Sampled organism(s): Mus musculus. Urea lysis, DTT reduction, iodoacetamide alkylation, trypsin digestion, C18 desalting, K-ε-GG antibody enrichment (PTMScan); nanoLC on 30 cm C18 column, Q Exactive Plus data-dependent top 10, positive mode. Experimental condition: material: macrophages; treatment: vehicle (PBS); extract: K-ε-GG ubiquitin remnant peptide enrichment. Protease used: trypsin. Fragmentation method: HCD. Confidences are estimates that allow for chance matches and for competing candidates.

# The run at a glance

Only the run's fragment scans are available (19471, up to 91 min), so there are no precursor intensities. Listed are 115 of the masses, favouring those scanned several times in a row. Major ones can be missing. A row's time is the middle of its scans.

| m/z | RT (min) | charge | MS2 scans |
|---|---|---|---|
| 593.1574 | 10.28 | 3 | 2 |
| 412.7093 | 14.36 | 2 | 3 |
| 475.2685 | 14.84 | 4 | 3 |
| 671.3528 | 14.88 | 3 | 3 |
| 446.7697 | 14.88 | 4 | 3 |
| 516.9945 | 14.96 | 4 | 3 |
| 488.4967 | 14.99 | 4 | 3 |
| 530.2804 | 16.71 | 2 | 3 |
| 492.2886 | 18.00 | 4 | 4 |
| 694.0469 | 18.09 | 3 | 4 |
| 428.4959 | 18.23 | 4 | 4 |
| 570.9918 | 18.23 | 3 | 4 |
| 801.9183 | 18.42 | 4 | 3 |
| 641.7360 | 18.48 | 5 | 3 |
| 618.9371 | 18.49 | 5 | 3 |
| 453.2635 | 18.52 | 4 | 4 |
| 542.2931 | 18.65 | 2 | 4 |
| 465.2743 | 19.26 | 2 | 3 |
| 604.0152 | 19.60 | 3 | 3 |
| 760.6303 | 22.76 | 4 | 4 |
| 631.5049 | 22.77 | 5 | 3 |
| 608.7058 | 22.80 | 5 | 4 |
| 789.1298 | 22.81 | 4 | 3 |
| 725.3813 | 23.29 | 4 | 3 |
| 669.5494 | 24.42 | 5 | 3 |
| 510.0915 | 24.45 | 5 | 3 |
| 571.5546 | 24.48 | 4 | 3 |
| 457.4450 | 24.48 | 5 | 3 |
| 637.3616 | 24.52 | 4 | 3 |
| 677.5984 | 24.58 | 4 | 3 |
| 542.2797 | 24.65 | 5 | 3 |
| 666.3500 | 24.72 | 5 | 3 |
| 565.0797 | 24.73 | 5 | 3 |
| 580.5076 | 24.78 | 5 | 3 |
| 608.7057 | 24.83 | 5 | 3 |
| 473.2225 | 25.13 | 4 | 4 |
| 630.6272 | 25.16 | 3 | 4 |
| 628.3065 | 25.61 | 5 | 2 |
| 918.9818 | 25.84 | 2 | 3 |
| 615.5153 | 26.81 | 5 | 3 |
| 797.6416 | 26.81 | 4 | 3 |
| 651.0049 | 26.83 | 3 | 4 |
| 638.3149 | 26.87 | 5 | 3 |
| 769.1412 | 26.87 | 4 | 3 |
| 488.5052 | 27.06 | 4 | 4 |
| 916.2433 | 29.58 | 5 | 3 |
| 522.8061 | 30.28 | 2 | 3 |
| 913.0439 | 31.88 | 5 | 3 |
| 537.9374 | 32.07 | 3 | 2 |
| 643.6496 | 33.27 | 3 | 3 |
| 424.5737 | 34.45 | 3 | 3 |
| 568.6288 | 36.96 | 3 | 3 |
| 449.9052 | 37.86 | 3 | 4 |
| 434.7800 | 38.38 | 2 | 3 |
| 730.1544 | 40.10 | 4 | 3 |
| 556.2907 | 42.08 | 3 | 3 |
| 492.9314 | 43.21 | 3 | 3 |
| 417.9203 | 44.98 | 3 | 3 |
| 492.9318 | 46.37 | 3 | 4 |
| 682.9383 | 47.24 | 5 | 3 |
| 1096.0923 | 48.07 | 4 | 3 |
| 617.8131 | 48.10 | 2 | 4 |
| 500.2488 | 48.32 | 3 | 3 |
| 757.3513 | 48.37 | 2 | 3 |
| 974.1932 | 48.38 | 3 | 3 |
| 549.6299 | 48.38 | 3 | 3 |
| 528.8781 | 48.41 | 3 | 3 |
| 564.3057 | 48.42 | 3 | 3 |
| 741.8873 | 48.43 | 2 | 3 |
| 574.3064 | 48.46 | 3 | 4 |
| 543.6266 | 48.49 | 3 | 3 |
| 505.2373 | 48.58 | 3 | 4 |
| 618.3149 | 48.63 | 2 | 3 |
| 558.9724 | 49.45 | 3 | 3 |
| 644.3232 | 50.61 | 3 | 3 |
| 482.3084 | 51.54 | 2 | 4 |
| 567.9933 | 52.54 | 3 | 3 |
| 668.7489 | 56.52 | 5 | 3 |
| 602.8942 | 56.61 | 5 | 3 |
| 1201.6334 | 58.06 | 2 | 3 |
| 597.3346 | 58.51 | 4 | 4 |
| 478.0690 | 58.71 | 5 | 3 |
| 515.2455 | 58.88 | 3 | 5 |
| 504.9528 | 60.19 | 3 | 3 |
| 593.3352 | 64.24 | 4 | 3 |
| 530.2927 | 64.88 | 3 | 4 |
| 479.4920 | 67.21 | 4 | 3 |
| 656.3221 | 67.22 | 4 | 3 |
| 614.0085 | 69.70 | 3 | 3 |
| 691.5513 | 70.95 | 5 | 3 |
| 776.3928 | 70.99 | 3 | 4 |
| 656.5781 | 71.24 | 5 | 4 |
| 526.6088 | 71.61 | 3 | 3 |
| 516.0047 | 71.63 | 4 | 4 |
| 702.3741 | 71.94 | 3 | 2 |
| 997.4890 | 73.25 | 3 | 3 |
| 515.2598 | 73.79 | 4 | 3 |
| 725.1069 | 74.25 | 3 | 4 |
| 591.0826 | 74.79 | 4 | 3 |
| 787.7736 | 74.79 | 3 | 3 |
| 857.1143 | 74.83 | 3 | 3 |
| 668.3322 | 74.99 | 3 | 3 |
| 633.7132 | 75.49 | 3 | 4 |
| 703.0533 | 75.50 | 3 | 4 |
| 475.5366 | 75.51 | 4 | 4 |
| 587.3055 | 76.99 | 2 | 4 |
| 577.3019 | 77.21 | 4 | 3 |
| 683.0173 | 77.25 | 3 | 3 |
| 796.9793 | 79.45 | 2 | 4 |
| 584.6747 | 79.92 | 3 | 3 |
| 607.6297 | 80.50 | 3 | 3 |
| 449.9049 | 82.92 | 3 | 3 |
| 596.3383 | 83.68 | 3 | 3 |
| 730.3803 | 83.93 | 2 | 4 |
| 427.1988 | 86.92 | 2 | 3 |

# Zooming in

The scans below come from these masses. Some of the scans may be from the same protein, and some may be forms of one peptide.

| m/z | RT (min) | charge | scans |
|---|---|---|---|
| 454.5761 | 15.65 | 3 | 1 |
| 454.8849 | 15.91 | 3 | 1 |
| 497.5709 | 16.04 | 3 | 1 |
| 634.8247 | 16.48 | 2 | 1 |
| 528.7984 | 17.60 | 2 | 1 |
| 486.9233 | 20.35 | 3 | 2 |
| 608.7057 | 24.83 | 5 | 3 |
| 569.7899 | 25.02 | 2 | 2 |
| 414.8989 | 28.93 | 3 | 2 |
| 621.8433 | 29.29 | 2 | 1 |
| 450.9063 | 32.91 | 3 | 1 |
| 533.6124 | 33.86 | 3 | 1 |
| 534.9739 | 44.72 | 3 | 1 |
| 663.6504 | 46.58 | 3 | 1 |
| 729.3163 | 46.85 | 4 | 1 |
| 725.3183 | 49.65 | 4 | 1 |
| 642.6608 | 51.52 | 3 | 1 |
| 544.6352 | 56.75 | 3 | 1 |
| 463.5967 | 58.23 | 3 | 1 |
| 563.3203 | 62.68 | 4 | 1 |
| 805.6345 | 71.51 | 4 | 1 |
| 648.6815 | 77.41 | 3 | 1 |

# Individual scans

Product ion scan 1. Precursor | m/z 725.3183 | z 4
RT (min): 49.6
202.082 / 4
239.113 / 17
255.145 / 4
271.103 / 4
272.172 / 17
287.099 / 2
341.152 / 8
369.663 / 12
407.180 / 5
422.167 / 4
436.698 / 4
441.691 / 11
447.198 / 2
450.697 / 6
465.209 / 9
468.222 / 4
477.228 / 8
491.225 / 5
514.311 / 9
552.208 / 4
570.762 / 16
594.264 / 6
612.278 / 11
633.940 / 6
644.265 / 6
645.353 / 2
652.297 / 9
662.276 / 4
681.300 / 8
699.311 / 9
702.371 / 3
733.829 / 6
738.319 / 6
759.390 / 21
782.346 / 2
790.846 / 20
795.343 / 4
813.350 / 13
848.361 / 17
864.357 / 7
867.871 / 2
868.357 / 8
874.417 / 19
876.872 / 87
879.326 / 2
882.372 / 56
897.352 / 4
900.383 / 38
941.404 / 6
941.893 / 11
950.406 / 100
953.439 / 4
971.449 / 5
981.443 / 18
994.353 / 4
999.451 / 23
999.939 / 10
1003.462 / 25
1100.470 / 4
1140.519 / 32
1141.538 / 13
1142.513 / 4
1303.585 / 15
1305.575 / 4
Identified fragments: y2 (272.172); y3 (514.311); y4 (645.353); y5 (702.371); y6 (759.390); y7 (874.417); y8 (1003.462); y9 (1140.519); y9++ (570.762); y10 (1303.585); y10++ (652.297); y11++ (733.829); y12++ (790.846); y13++ (848.361); y14++ (876.872); y15++ (950.406); y15+++ (633.940); y16++ (999.939); y19++ (1100.470); b2 (239.113); b4 (465.209); b5 (612.278); b6 (699.311); b8 (813.350); b8++ (407.180); b9 (900.383); b9++ (450.697); b10 (999.451); y2-NH3 (255.145); y14-H2O++ (867.871); y14-NH3++ (868.357); y15-H2O++ (941.404); y15-NH3++ (941.893); b4-H2O (447.198); b5-H2O (594.264); b6-H2O (681.300); b6-H2O++ (341.152); b7-H2O (738.319); b7-H2O++ (369.663); b8-H2O (795.343); b9-H2O (882.372); b9-H2O++ (441.691); b10-H2O (981.443); b10-H2O++ (491.225); int. SGG (202.082); int. GDN (287.099)
First choice: HTPEFSGGSVFGDNYYHEDGGMK(+114.04)PR, probability 0.99
Source protein: Coiled-coil domain-containing protein 50 (Ccdc50, Q810U5)

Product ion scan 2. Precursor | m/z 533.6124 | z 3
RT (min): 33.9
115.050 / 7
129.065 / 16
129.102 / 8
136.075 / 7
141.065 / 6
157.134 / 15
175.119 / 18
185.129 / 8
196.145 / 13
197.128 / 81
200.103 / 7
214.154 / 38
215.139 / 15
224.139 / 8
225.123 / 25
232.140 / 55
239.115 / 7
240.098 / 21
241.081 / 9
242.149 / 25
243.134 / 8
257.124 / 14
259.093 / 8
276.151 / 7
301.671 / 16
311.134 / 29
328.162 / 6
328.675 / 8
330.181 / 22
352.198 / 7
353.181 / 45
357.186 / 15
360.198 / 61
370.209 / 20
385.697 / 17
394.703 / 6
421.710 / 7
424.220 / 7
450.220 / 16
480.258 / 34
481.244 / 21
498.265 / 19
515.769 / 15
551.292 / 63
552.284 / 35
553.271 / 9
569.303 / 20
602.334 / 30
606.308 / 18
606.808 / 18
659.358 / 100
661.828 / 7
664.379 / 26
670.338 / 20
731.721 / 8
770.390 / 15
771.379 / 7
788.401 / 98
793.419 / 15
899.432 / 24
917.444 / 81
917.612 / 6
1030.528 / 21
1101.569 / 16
Identified fragments: y1 (175.119); y2 (232.140); y3 (360.198); y4 (602.334); y4++ (301.671); y5 (659.358); y5++ (330.181); y6 (788.401); y6++ (394.703); y7 (917.444); y8 (1030.528); y8++ (515.769); y9 (1101.569); y9++ (551.292); b2 (242.149); b3 (370.209); b4 (498.265); b5 (569.303); y6-H2O (770.390); y6-NH3 (771.379); y6-H2O++ (385.697); y7-H2O (899.432); y7-H2O++ (450.220); y10-H2O++ (606.308); y10-NH3++ (606.808); y11-H2O++ (670.338); b2-H2O (224.139); b2-NH3 (225.123); b3-H2O (352.198); b3-NH3 (353.181); b4-H2O (480.258); b4-NH3 (481.244); b5-NH3 (552.284); b6-H2O (664.379); b7-H2O (793.419); a2 (214.154); int. AL-CO (157.134); int. AL (185.129); int. QA (200.103); int. LE-CO (215.139); int. EE-H2O (241.081); int. LE (243.134); int. QQ (257.124); int. EE (259.093); int. QQA (328.162)
First choice: QLQQALEEGK(+114.04)QGR, probability 0.99
Source protein: Non-homologous end joining factor IFFO1 (Iffo1, Q8BXL9)

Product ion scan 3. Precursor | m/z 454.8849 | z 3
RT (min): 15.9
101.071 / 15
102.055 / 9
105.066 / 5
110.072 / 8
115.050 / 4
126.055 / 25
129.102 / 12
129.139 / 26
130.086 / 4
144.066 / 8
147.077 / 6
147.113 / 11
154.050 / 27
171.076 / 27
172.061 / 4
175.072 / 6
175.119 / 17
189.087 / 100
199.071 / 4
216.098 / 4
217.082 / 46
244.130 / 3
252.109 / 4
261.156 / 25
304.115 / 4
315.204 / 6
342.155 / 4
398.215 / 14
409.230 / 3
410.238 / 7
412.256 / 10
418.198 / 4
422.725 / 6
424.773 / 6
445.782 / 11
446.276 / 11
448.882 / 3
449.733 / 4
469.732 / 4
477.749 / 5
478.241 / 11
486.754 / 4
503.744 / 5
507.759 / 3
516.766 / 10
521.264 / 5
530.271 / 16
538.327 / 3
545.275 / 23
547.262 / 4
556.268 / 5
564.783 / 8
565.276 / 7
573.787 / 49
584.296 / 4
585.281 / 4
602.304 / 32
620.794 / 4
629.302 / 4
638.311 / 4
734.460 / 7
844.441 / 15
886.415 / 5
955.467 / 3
Identified fragments: y1 (147.113); y2 (261.156); y3 (398.215); y5 (602.304); y6 (844.441); y6++ (422.725); y7++ (486.754); y8++ (530.271); y9++ (573.787); y10++ (638.311); b2 (217.082); b3 (304.115); y1-H2O (129.102); y1-NH3 (130.086); y2-NH3 (244.130); y5-NH3 (585.281); y7-NH3 (955.467); y7-NH3++ (478.241); y8-H2O++ (521.264); y9-H2O++ (564.783); y9-NH3++ (565.276); y10-H2O++ (629.302); b2-H2O (199.071); a2 (189.087); precursor-H2O+++ (448.882); int. SS-CO (147.077); int. SS (175.072); int. SQ (216.098); int. HN (252.109); int. GFH (342.155); int. K(+114.04)GFH (584.296); immonium Q (101.071); immonium E (102.055); immonium H (110.072)
First choice: SESSQK(+114.04)GFHNK, probability 0.99
Source protein: Coiled-coil domain-containing protein 50 (Ccdc50, Q810U5)

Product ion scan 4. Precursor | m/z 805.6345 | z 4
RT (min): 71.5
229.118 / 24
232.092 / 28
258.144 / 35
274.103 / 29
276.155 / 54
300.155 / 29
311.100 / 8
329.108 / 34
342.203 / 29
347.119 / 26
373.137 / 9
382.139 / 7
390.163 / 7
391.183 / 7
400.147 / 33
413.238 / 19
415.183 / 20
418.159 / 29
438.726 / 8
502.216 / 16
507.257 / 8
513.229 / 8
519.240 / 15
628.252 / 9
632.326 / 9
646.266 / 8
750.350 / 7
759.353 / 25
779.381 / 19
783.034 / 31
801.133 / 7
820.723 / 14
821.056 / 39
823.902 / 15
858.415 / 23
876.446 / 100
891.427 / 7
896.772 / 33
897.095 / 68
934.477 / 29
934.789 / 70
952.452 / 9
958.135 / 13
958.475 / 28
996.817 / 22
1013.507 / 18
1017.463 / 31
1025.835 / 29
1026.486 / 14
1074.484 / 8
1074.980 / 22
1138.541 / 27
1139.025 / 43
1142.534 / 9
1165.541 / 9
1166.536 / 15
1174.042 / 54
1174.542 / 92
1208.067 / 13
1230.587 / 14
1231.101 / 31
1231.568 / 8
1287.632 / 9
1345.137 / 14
Identified fragments: no ion series assigned
First choice: no reliable match

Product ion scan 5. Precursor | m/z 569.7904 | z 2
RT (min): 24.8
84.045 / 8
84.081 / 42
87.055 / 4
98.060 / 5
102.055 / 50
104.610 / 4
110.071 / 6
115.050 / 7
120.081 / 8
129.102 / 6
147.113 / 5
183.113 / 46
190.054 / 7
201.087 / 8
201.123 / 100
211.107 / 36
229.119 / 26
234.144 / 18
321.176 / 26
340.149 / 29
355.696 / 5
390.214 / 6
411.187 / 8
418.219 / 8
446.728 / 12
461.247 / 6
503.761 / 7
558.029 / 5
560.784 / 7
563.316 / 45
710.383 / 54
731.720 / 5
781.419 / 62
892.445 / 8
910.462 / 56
Identified fragments: y1 (147.113); y2 (234.144); y3 (321.176); y4 (563.316); y5 (710.383); y5++ (355.696); y6 (781.419); y7 (910.462); b2 (229.119); y1-H2O (129.102); y7-H2O (892.445); y7-H2O++ (446.728); b2-H2O (211.107); b3-H2O (340.149); b4-H2O (411.187); a1 (102.055); a2 (201.123); precursor-H2O++ (560.784); int. EA (201.087); int. FK(+114.04) (390.214); int. AFK(+114.04) (461.247); immonium E-H2O (84.045); immonium K-NH3 (84.081); immonium F (120.081)
First choice: EVEAFK(+114.04)SSK, probability 0.99
Source protein: Opioid growth factor receptor (Ogfr, Q99PG2)

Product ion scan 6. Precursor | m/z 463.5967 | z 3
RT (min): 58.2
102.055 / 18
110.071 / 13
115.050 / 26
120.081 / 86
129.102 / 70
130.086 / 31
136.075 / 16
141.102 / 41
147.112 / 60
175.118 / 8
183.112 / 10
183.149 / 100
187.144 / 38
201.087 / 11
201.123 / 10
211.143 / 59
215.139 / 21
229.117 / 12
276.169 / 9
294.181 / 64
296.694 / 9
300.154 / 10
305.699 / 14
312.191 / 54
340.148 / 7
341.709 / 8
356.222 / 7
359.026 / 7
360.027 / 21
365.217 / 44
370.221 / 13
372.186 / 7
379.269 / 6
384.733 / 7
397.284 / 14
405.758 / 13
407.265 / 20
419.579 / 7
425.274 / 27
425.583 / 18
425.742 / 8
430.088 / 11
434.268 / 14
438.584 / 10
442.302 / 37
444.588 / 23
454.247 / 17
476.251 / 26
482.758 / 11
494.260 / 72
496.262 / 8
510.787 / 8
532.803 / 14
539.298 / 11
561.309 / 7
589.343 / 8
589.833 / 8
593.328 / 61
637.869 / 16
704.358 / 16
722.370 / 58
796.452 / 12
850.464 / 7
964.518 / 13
Identified fragments: y1 (147.112); y2 (294.181); y3 (365.217); y3++ (183.112); y4 (494.260); y5 (593.328); y6 (722.370); y7++ (482.758); y8++ (539.298); b2 (211.143); b3 (312.191); b4 (425.274); b6 (796.452); y1-H2O (129.102); y1-NH3 (130.086); y2-H2O (276.169); y4-H2O (476.251); y6-H2O (704.358); b4-H2O (407.265); a2 (183.149); int. LT-CO (187.144); int. EA (201.087); int. EV-CO (201.123); int. LT (215.139); int. EV (229.117); int. VEA (300.154); int. K(+114.04)E (372.186); immonium E (102.055); immonium F (120.081)
First choice: PLTLK(+114.04)EVEAFK, probability 0.99
Source protein: Opioid growth factor receptor (Ogfr, Q99PG2)

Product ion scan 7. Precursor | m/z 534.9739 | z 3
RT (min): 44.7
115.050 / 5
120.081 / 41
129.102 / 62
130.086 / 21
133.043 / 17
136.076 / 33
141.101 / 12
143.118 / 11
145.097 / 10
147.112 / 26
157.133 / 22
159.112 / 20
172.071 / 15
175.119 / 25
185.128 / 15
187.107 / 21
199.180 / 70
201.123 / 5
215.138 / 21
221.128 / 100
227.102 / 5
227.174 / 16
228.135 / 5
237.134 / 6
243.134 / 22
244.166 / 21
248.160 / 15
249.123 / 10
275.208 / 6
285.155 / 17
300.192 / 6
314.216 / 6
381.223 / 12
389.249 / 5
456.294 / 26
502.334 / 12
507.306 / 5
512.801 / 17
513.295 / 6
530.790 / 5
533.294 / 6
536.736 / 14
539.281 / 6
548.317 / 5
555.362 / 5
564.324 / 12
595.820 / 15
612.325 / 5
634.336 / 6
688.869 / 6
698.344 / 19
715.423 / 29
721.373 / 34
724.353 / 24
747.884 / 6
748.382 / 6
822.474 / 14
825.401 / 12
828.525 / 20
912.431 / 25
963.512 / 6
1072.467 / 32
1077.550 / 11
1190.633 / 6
Identified fragments: y1 (147.112); y2 (248.160); y5 (533.294); y6 (634.336); y7 (721.373); y8 (963.512); y9 (1077.550); y9++ (539.281); y10 (1190.633); y10++ (595.820); y12++ (688.869); b2 (227.174); b10++ (564.324); y1-H2O (129.102); y1-NH3 (130.086); a2 (199.180); int. ISV (300.192)
First choice: LISVLNK(+114.04)STGEVTK, probability 0.99
Source protein: HBS1-like protein (Hbs1l, Q69ZS7)

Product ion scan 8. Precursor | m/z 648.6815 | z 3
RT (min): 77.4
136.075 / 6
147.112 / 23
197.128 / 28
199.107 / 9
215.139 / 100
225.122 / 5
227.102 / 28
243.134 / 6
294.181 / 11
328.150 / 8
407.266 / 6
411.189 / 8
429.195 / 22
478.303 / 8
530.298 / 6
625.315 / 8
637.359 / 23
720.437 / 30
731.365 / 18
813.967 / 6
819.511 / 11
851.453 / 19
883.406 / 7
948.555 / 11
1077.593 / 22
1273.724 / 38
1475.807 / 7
Identified fragments: y1 (147.112); y2 (294.181); y3 (407.266); y4 (478.303); y5 (720.437); y6 (819.511); y7 (948.555); y8 (1077.593); y10 (1273.724); y10++ (637.359); y12 (1475.807); y14++ (851.453); b2 (243.134); y8-H2O++ (530.298); b2-H2O (225.122); a2 (215.139); int. PV (197.128); int. TP (199.107); int. PE (227.102); int. PET (328.150); int. PETT (429.195); int. PETTPV (625.315)
First choice: EIPETTPVEEVK(+114.04)ALFK, probability 0.99
Source protein: La-related protein 4 (Larp4, Q8BWW4)

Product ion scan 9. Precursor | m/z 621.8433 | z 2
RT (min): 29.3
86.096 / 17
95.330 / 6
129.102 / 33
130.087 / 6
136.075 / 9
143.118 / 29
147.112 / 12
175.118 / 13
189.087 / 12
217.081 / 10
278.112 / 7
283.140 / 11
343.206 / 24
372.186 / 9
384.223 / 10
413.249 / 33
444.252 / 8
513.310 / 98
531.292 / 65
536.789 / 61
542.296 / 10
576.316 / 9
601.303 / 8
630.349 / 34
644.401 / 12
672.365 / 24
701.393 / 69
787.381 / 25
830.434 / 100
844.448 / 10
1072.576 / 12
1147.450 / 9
Identified fragments: y1 (175.118); y3 (343.206); y4 (444.252); y5 (531.292); y6 (630.349); y7 (701.393); y8 (830.434); y9 (1072.576); y9++ (536.789); b3 (413.249); b4 (542.296); a2 (143.118); int. ST (189.087); int. K(+114.04)E (372.186); immonium L/I (86.096)
First choice: GIK(+114.04)EAVSTPAR, probability 0.99
Source protein: Coiled-coil domain-containing protein 50 (Ccdc50, Q810U5)

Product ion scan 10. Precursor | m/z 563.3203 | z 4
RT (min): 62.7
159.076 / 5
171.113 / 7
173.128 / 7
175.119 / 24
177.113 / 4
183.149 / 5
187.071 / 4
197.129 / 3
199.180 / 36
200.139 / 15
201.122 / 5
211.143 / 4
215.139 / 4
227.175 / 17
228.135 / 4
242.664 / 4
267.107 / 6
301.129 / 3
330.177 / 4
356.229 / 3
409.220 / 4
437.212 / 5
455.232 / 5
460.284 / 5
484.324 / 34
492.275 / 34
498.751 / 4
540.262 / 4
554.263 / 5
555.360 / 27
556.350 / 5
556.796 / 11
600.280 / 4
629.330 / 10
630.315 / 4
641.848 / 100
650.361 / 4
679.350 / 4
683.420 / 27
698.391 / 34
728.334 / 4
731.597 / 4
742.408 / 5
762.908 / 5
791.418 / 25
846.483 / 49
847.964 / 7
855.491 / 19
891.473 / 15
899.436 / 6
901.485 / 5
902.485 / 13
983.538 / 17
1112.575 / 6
Identified fragments: y1 (175.119); y4 (484.324); y4++ (242.664); y5 (555.360); y6 (683.420); y7 (846.483); y8 (983.538); y8++ (492.275); y9 (1112.575); y9++ (556.796); y11++ (641.848); y12++ (698.391); y13++ (762.908); y14++ (791.418); y15++ (847.964); y16++ (891.473); b2 (227.175); b4 (556.350); b7 (855.491); a2 (199.180); int. GE-CO (159.076); int. LG (171.113); int. SL-CO (173.128); int. PL-CO (183.149); int. GE (187.071); int. SL (201.122); int. PL (211.143); int. EH (267.107); int. HY (301.129); int. K(+114.04)S (330.177); int. LK(+114.04) (356.229); int. GLEH (437.212)
First choice: ILK(+114.04)SLGELGLEHYQAPLVR, probability 0.99
Source protein: Opioid growth factor receptor (Ogfr, Q99PG2)

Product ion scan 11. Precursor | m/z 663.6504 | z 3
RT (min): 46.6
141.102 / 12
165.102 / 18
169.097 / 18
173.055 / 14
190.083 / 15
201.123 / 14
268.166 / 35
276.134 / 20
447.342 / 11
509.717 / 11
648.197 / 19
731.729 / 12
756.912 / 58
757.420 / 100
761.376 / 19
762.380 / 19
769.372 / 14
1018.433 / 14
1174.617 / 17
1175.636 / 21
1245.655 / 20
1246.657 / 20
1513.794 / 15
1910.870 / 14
Identified fragments: no ion series assigned
First choice: not identified

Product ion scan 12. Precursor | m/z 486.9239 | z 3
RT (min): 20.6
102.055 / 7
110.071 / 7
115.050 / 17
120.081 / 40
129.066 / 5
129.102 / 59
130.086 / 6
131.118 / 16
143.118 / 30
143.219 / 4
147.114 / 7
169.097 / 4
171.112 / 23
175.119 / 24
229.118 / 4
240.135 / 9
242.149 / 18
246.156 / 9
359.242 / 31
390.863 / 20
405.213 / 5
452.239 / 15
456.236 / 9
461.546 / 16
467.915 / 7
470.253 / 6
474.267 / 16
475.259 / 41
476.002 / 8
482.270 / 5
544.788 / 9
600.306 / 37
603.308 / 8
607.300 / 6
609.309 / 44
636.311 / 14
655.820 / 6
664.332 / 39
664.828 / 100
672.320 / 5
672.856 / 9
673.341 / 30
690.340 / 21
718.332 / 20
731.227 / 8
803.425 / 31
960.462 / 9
Identified fragments: y1 (175.119); y2 (246.156); y3 (359.242); y4 (474.267); y5 (603.308); y6 (718.332); y7 (960.462); y8++ (544.788); y9++ (609.309); y10++ (673.341); b2 (242.149); b9++ (607.300); y9-H2O++ (600.306); y10-H2O++ (664.332); y10-NH3++ (664.828); int. DI (229.118); immonium E (102.055)
First choice: IQEKK(+114.04)DEDIAR, probability 0.70; or IQEK(+114.04)KDEDIAR, probability 0.30
The site of the modification is ambiguous.
Source protein: Coiled-coil domain-containing protein 50 (Ccdc50, Q810U5)

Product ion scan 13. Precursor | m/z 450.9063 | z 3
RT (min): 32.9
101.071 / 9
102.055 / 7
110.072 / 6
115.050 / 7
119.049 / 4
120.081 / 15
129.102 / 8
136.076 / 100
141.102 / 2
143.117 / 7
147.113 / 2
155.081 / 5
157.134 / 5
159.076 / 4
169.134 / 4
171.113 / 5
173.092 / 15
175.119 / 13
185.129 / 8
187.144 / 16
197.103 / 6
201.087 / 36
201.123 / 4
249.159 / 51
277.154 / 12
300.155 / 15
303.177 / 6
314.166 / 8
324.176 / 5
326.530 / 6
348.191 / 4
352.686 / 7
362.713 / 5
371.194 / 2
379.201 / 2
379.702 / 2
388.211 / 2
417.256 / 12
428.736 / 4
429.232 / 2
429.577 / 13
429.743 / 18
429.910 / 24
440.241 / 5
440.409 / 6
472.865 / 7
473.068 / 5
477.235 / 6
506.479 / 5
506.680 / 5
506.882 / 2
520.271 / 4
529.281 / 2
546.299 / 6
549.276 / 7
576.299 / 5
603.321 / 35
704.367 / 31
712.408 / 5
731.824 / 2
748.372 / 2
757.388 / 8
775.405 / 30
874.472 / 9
Identified fragments: y1 (175.119); y2 (417.256); y3 (546.299); y4 (603.321); y5 (704.367); y5++ (352.686); y6 (775.405); y6++ (388.211); y7 (874.472); b2 (277.154); b3 (348.191); b4 (477.235); b5 (576.299); y6-H2O (757.388); y6-H2O++ (379.201); y7-H2O++ (428.736); y7-NH3++ (429.232); a2 (249.159); int. VA-CO (143.117); int. AT-H2O (155.081); int. LA-CO (157.134); int. TG (159.076); int. VA (171.113); int. AT (173.092); int. LA (185.129); int. AE (201.087); int. AEV (300.155); int. AEVA (371.194); immonium E (102.055); immonium Y (136.076)
First choice: YLAEVATGEK(+114.04)R, probability 0.99
Source protein: 14-3-3 protein gamma (Ywhag, P61982)

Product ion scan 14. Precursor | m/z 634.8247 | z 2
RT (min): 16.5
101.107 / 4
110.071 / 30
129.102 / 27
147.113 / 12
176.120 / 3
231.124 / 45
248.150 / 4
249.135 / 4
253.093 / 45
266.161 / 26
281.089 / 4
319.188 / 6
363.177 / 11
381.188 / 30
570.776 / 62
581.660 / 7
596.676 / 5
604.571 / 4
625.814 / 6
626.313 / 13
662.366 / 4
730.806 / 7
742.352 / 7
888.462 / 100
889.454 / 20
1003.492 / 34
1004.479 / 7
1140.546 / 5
Identified fragments: y1 (147.113); y4 (662.366); y6 (888.462); y7 (1003.492); y8 (1140.546); y8++ (570.776); b2 (266.161); b3 (381.188); y1-H2O (129.102); b2-H2O (248.150); b2-NH3 (249.135); b3-H2O (363.177); a1 (101.107); precursor-H2O++ (625.814); precursor-NH3++ (626.313); int. HD (253.093); int. PEC(+57.02)K(+114.04)L (742.352); immonium H (110.071)
First choice: KHDPEC(+57.02)K(+114.04)LK, probability 0.99
Source protein: Coiled-coil domain-containing protein 50 (Ccdc50, Q810U5)

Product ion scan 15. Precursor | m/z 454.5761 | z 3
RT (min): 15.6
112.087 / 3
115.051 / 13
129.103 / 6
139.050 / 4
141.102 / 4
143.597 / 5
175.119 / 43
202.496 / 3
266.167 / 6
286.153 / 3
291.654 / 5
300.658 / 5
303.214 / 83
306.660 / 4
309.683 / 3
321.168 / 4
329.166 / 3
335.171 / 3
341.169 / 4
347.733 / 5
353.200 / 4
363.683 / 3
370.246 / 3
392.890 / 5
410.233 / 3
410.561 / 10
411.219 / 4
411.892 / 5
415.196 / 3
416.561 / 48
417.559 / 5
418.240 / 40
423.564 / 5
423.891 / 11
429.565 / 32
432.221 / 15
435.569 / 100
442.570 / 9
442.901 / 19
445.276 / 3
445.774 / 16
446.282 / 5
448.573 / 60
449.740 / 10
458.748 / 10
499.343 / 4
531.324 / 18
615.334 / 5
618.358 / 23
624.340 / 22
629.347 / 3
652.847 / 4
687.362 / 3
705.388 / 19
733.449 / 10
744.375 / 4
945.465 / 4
Identified fragments: y1 (175.119); y2 (303.214); y3 (418.240); y4 (531.324); y4++ (266.167); y5 (618.358); y5++ (309.683); y6 (705.388); y6++ (353.200); b2 (286.153); b3 (415.196); b4++ (329.166); b5 (744.375); y2-NH3++ (143.597); b5-H2O++ (363.683); precursor-H2O+++ (448.573); immonium R-NH3 (112.087)
First choice: EREK(+114.04)SSLDKR, probability 0.99
Source protein: Coiled-coil domain-containing protein 50 (Ccdc50, Q810U5)

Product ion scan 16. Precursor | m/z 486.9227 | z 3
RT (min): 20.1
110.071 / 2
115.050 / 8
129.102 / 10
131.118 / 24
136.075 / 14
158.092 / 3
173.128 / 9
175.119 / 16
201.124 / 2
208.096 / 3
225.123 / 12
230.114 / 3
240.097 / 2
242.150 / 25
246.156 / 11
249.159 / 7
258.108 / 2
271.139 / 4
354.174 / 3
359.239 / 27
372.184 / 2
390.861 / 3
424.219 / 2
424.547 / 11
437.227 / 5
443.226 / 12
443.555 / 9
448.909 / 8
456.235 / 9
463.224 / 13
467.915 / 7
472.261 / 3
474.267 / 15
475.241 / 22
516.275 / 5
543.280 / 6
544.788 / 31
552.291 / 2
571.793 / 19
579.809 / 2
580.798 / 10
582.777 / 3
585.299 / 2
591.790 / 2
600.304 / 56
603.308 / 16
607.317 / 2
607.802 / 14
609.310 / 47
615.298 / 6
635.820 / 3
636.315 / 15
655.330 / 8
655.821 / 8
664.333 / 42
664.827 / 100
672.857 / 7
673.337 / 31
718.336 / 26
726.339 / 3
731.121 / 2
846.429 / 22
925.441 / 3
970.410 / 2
Identified fragments: y1 (175.119); y2 (246.156); y3 (359.239); y4 (474.267); y5 (603.308); y6 (718.336); y7 (846.429); y8++ (544.788); y9++ (609.310); y10++ (673.337); b2 (242.150); y1-NH3 (158.092); y5-H2O (585.299); y9-H2O++ (600.304); y10-H2O++ (664.333); y10-NH3++ (664.827); b2-NH3 (225.123); int. QE-CO (230.114); int. QE-H2O (240.097); int. QE (258.108); int. EK(+114.04)-H2O (354.174); int. EK(+114.04) (372.184)
First choice: IQEK(+114.04)KDEDIAR, probability 0.95
Source protein: Coiled-coil domain-containing protein 50 (Ccdc50, Q810U5)

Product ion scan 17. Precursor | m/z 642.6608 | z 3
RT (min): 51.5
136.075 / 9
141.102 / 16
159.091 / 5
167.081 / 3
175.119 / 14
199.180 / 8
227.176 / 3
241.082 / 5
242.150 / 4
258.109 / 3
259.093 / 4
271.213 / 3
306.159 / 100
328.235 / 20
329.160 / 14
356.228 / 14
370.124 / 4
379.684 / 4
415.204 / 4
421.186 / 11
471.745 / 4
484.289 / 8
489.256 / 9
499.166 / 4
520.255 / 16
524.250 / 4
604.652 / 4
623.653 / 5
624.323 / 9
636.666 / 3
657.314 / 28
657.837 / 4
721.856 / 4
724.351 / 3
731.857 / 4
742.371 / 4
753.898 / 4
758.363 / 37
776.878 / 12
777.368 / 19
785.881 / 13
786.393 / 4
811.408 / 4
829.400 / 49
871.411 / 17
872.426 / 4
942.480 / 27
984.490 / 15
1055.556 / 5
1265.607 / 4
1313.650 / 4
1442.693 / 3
Identified fragments: y1 (175.119); y2 (306.159); y3 (421.186); y4 (520.255); y5 (657.314); y5++ (329.160); y6 (758.363); y6++ (379.684); y7 (829.400); y7++ (415.204); y8 (942.480); y8++ (471.745); y9 (1055.556); y11 (1313.650); y12 (1442.693); y12++ (721.856); y13++ (785.881); b2 (356.228); b3 (484.289); b5 (742.371); b6 (871.411); b7 (984.490); y13-H2O++ (776.878); y13-NH3++ (777.368); a2 (328.235); precursor-H2O+++ (636.666); int. LL-CO (199.180); int. LL (227.176); int. EE-H2O (241.082); int. LQ (242.150); int. QE (258.109); int. EE (259.093)
First choice: K(+114.04)LQEEELLATHVDMR, probability 0.99
Source protein: Coiled-coil domain-containing protein 50 (Ccdc50, Q810U5)

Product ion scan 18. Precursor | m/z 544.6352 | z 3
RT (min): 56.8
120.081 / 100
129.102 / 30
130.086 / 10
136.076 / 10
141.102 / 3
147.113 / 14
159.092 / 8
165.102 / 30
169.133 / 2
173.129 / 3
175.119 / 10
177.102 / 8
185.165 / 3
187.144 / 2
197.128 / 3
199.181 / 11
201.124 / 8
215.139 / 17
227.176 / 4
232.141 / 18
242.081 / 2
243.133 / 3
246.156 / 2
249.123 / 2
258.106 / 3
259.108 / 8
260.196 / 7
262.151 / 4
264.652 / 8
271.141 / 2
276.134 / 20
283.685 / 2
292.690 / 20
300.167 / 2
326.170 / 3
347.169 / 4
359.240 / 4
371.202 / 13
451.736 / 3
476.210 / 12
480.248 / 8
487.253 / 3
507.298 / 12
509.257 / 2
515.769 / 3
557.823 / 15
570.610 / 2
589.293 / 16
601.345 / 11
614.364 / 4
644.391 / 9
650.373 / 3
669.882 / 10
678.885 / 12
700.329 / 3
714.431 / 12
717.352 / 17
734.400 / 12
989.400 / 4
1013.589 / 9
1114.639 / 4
Identified fragments: y1 (147.113); y2 (260.196); y5 (601.345); y6 (714.431); y8 (1013.589); y8++ (507.298); y9 (1114.639); y9++ (557.823); y10++ (614.364); y11++ (678.885); b2 (276.134); y1-H2O (129.102); y1-NH3 (130.086); y11-H2O++ (669.882); b2-NH3 (259.108); int. IT-CO (187.144); int. IT-H2O (197.128); int. IT (215.139); int. EI (243.133); int. QE (258.106); int. GK(+114.04) (300.167); immonium F (120.081)
First choice: FQEITGK(+114.04)LGHFLK, probability 0.99
Source protein: HBS1-like protein (Hbs1l, Q69ZS7)

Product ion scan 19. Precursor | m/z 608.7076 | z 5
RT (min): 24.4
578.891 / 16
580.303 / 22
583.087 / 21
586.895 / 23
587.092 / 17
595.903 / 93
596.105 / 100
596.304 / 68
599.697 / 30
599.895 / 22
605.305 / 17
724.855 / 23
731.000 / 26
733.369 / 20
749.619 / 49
Identified fragments: no ion series assigned
First choice: no confident match

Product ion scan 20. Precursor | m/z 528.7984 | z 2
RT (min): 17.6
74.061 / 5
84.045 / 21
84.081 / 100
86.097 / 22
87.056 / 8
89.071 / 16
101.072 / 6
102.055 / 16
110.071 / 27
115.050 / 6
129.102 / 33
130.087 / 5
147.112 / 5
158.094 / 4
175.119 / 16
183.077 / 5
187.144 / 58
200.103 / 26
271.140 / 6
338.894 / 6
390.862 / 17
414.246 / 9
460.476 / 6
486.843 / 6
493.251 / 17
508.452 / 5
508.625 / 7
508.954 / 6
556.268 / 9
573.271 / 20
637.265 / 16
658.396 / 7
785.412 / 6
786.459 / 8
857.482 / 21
Identified fragments: y1 (175.119); y4 (658.396); y5 (786.459); b2 (200.103); b3 (271.140); y1-NH3 (158.094); b2-NH3 (183.077); immonium Q-NH3 (84.045); immonium L/I (86.097); immonium Q (101.072)
First choice: AQAQLQK(+114.04)R, probability 0.98
Source protein: Coiled-coil domain-containing protein 50 (Ccdc50, Q810U5)

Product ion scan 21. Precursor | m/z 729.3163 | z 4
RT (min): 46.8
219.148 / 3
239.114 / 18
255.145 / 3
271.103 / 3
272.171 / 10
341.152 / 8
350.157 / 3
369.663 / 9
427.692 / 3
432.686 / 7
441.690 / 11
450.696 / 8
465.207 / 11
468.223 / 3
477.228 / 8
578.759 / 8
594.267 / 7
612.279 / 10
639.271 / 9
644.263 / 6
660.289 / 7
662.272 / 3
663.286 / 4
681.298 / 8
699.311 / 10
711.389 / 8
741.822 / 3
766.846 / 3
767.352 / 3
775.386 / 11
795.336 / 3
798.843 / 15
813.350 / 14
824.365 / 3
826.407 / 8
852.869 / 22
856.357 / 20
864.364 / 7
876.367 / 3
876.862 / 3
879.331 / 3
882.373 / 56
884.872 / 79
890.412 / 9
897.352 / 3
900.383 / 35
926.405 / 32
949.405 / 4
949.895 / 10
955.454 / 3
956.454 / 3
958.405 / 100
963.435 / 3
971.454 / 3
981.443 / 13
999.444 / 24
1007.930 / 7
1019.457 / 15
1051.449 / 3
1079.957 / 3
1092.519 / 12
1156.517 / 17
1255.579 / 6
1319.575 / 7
Relative to scan 1, the neutral mass is about 15.99 Da heavier. Shared peaks include that scan's b4, b5, b6, b8, b9, b9++, b10 and y2. Shifted by that mass, divided by the ion's charge: scan 1's y6 to 775.386, y7 to 890.412, y8 to 1019.457, y9 to 1156.517, y9++ to 578.759.
Identified fragments: y2 (272.171); y6 (775.386); y7 (890.412); y8 (1019.457); y9 (1156.517); y9++ (578.759); y10 (1319.575); y10++ (660.289); y11++ (741.822); y12++ (798.843); y13++ (856.357); y14++ (884.872); y15++ (958.405); y15+++ (639.271); y16++ (1007.930); y17++ (1051.449); y18++ (1079.957); y24+++ (926.405); b2 (239.114); b4 (465.207); b5 (612.279); b6 (699.311); b6++ (350.157); b8 (813.350); b9 (900.383); b9++ (450.696); b10 (999.444); y2-NH3 (255.145); y6-CH4SO (711.389); y8-CH4SO (955.454); y9-CH4SO (1092.519); y10-CH4SO (1255.579); y12-CH4SO++ (766.846); y14-CH4SO++ (852.869); y14-NH3++ (876.367); y15-H2O++ (949.405); y15-NH3++ (949.895); b5-H2O (594.267); b6-H2O (681.298); b6-H2O++ (341.152); b7-H2O++ (369.663); b8-H2O (795.336); b9-H2O (882.373); b9-H2O++ (441.690); b10-H2O (981.443); a10 (971.454); y12-CH4SO++ isotope (767.352); y14-NH3++ isotope (876.862); y8-CH4SO isotope (956.454)
First choice: HTPEFSGGSVFGDNYYHEDGGM(+15.99)K(+114.04)PR, probability 0.99
Source protein: Coiled-coil domain-containing protein 50 (Ccdc50, Q810U5)

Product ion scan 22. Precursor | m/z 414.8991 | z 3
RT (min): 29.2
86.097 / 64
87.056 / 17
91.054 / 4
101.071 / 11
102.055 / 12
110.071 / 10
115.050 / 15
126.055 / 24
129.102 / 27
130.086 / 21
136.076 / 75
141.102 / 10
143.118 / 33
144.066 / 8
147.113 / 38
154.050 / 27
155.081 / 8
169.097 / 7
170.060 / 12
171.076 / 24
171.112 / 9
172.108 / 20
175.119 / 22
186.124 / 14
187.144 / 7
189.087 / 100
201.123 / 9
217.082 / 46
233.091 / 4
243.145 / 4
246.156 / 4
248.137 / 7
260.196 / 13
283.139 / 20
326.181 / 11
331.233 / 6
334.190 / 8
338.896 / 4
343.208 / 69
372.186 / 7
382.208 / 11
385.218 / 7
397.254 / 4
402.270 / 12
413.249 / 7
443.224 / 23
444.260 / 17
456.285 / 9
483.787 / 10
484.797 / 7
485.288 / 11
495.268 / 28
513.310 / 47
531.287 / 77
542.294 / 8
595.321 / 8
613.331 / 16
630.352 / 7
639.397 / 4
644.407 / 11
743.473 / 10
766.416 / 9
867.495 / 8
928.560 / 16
The same neutral mass as scan 9, at another charge and at about the same time. Recurring here: scan 9's b3, b4, y1, y3, y4, y5 and y6.
Identified fragments: y1 (175.119); y2 (246.156); y3 (343.208); y3++ (172.108); y4 (444.260); y5 (531.287); y6 (630.352); b2 (171.112); b3 (413.249); b4 (542.294); b5 (613.331); y3-NH3 (326.181); b5-H2O (595.321); a2 (143.118); int. K(+114.04)EA (443.224); immonium L/I (86.097); immonium E (102.055)
First choice: GIK(+114.04)EAVSTPAR, probability 0.99
Source protein: Coiled-coil domain-containing protein 50 (Ccdc50, Q810U5)

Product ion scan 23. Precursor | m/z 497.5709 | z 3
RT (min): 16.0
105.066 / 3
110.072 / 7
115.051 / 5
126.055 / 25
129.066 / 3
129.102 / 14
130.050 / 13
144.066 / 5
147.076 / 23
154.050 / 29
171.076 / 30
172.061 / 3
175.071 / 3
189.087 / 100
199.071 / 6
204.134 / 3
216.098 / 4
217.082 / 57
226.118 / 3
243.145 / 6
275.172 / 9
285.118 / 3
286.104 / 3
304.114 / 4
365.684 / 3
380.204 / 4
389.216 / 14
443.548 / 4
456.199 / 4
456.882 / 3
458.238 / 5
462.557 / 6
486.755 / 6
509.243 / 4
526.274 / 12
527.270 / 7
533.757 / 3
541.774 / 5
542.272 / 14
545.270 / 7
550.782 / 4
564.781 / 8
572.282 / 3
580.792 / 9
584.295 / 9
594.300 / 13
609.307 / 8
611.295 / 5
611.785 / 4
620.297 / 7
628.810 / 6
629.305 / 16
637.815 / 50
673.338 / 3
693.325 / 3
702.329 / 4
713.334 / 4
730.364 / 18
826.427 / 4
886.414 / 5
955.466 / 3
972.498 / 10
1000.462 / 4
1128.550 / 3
Relative to scan 3, the neutral mass is about 128.06 Da heavier. The peaks in common include that scan's b2 and b3. Shifted by that mass: that scan's y1 to 275.172 (y2 here), y2 to 389.216 (y3 here), y3 to 526.274 (y4 here), y5 to 730.364 (y6 here), y6 to 972.498 (y7 here).
Identified fragments: y1 (147.076); y2 (275.172); y3 (389.216); y4 (526.274); y5 (673.338); y6 (730.364); y6++ (365.684); y7 (972.498); y7++ (486.755); y8++ (550.782); y9++ (594.300); y10++ (637.815); b2 (217.082); b3 (304.114); y1-H2O (129.066); y1-NH3 (130.050); y4-NH3 (509.243); y6-NH3 (713.334); y7-NH3 (955.466); y8-NH3++ (542.272); y10-H2O++ (628.810); y10-NH3++ (629.305); y11-H2O++ (693.325); b2-H2O (199.071); b3-H2O (286.104); a2 (189.087); int. SS (175.071); int. SQ (216.098); int. NK (243.145); int. HNK (380.204); int. GFHN (456.199); int. SQK(+114.04) (458.238); int. FHNK (527.270); int. SSQK(+114.04) (545.270); int. K(+114.04)GFH (584.295); immonium H (110.072)
First choice: SESSQK(+114.04)GFHNKQ, probability 0.99
Source protein: Coiled-coil domain-containing protein 50 (Ccdc50, Q810U5)

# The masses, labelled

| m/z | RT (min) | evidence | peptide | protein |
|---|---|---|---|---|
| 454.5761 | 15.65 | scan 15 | EREK(+114.04)SSLDKR | Ccdc50 |
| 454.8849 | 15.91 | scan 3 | SESSQK(+114.04)GFHNK | Ccdc50 |
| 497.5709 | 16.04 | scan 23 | SESSQK(+114.04)GFHNKQ | Ccdc50 |
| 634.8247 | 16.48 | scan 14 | KHDPEC(+57.02)K(+114.04)LK | Ccdc50 |
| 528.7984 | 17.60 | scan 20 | AQAQLQK(+114.04)R | Ccdc50 |
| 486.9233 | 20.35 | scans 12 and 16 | IQEK(+114.04)KDEDIAR | Ccdc50 |
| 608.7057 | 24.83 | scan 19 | unknown | - |
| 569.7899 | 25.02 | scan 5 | EVEAFK(+114.04)SSK | Ogfr |
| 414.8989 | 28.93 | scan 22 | GIK(+114.04)EAVSTPAR | Ccdc50 |
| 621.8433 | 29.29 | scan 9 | GIK(+114.04)EAVSTPAR | Ccdc50 |
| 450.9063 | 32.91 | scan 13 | YLAEVATGEK(+114.04)R | Ywhag |
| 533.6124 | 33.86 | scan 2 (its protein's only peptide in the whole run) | QLQQALEEGK(+114.04)QGR | Iffo1 (rests on one peptide) |
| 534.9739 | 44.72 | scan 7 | LISVLNK(+114.04)STGEVTK | Hbs1l |
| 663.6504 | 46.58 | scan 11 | unknown | - |
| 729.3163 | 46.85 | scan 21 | HTPEFSGGSVFGDNYYHEDGGM(+15.99)K(+114.04)PR | Ccdc50 |
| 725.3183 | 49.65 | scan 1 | HTPEFSGGSVFGDNYYHEDGGMK(+114.04)PR | Ccdc50 |
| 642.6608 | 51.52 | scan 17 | K(+114.04)LQEEELLATHVDMR | Ccdc50 |
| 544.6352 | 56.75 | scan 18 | FQEITGK(+114.04)LGHFLK | Hbs1l |
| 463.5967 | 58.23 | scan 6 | PLTLK(+114.04)EVEAFK | Ogfr |
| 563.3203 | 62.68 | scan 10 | ILK(+114.04)SLGELGLEHYQAPLVR | Ogfr |
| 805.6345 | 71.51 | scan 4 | unknown | - |
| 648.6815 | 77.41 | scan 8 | EIPETTPVEEVK(+114.04)ALFK | Larp4 |

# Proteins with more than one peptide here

- Scans 1, 3, 9, 12, 14, 15, 16, 17, 20, 21, 22 and 23: 9 peptides of Coiled-coil domain-containing protein 50 (Ccdc50, Q810U5). These scans cover residues 69-76, 104-114, 130-165, 181-195, 222-240 and 294-305 of its 305 residues.
- Scans 5, 6 and 10: 3 peptides of Opioid growth factor receptor (Ogfr, Q99PG2). These scans cover residues 138-151 and 206-224 of its 633 residues.
- Scans 7 and 18: 2 peptides of HBS1-like protein (Hbs1l, Q69ZS7). These scans cover residues 416-428 and 614-627 of its 682 residues.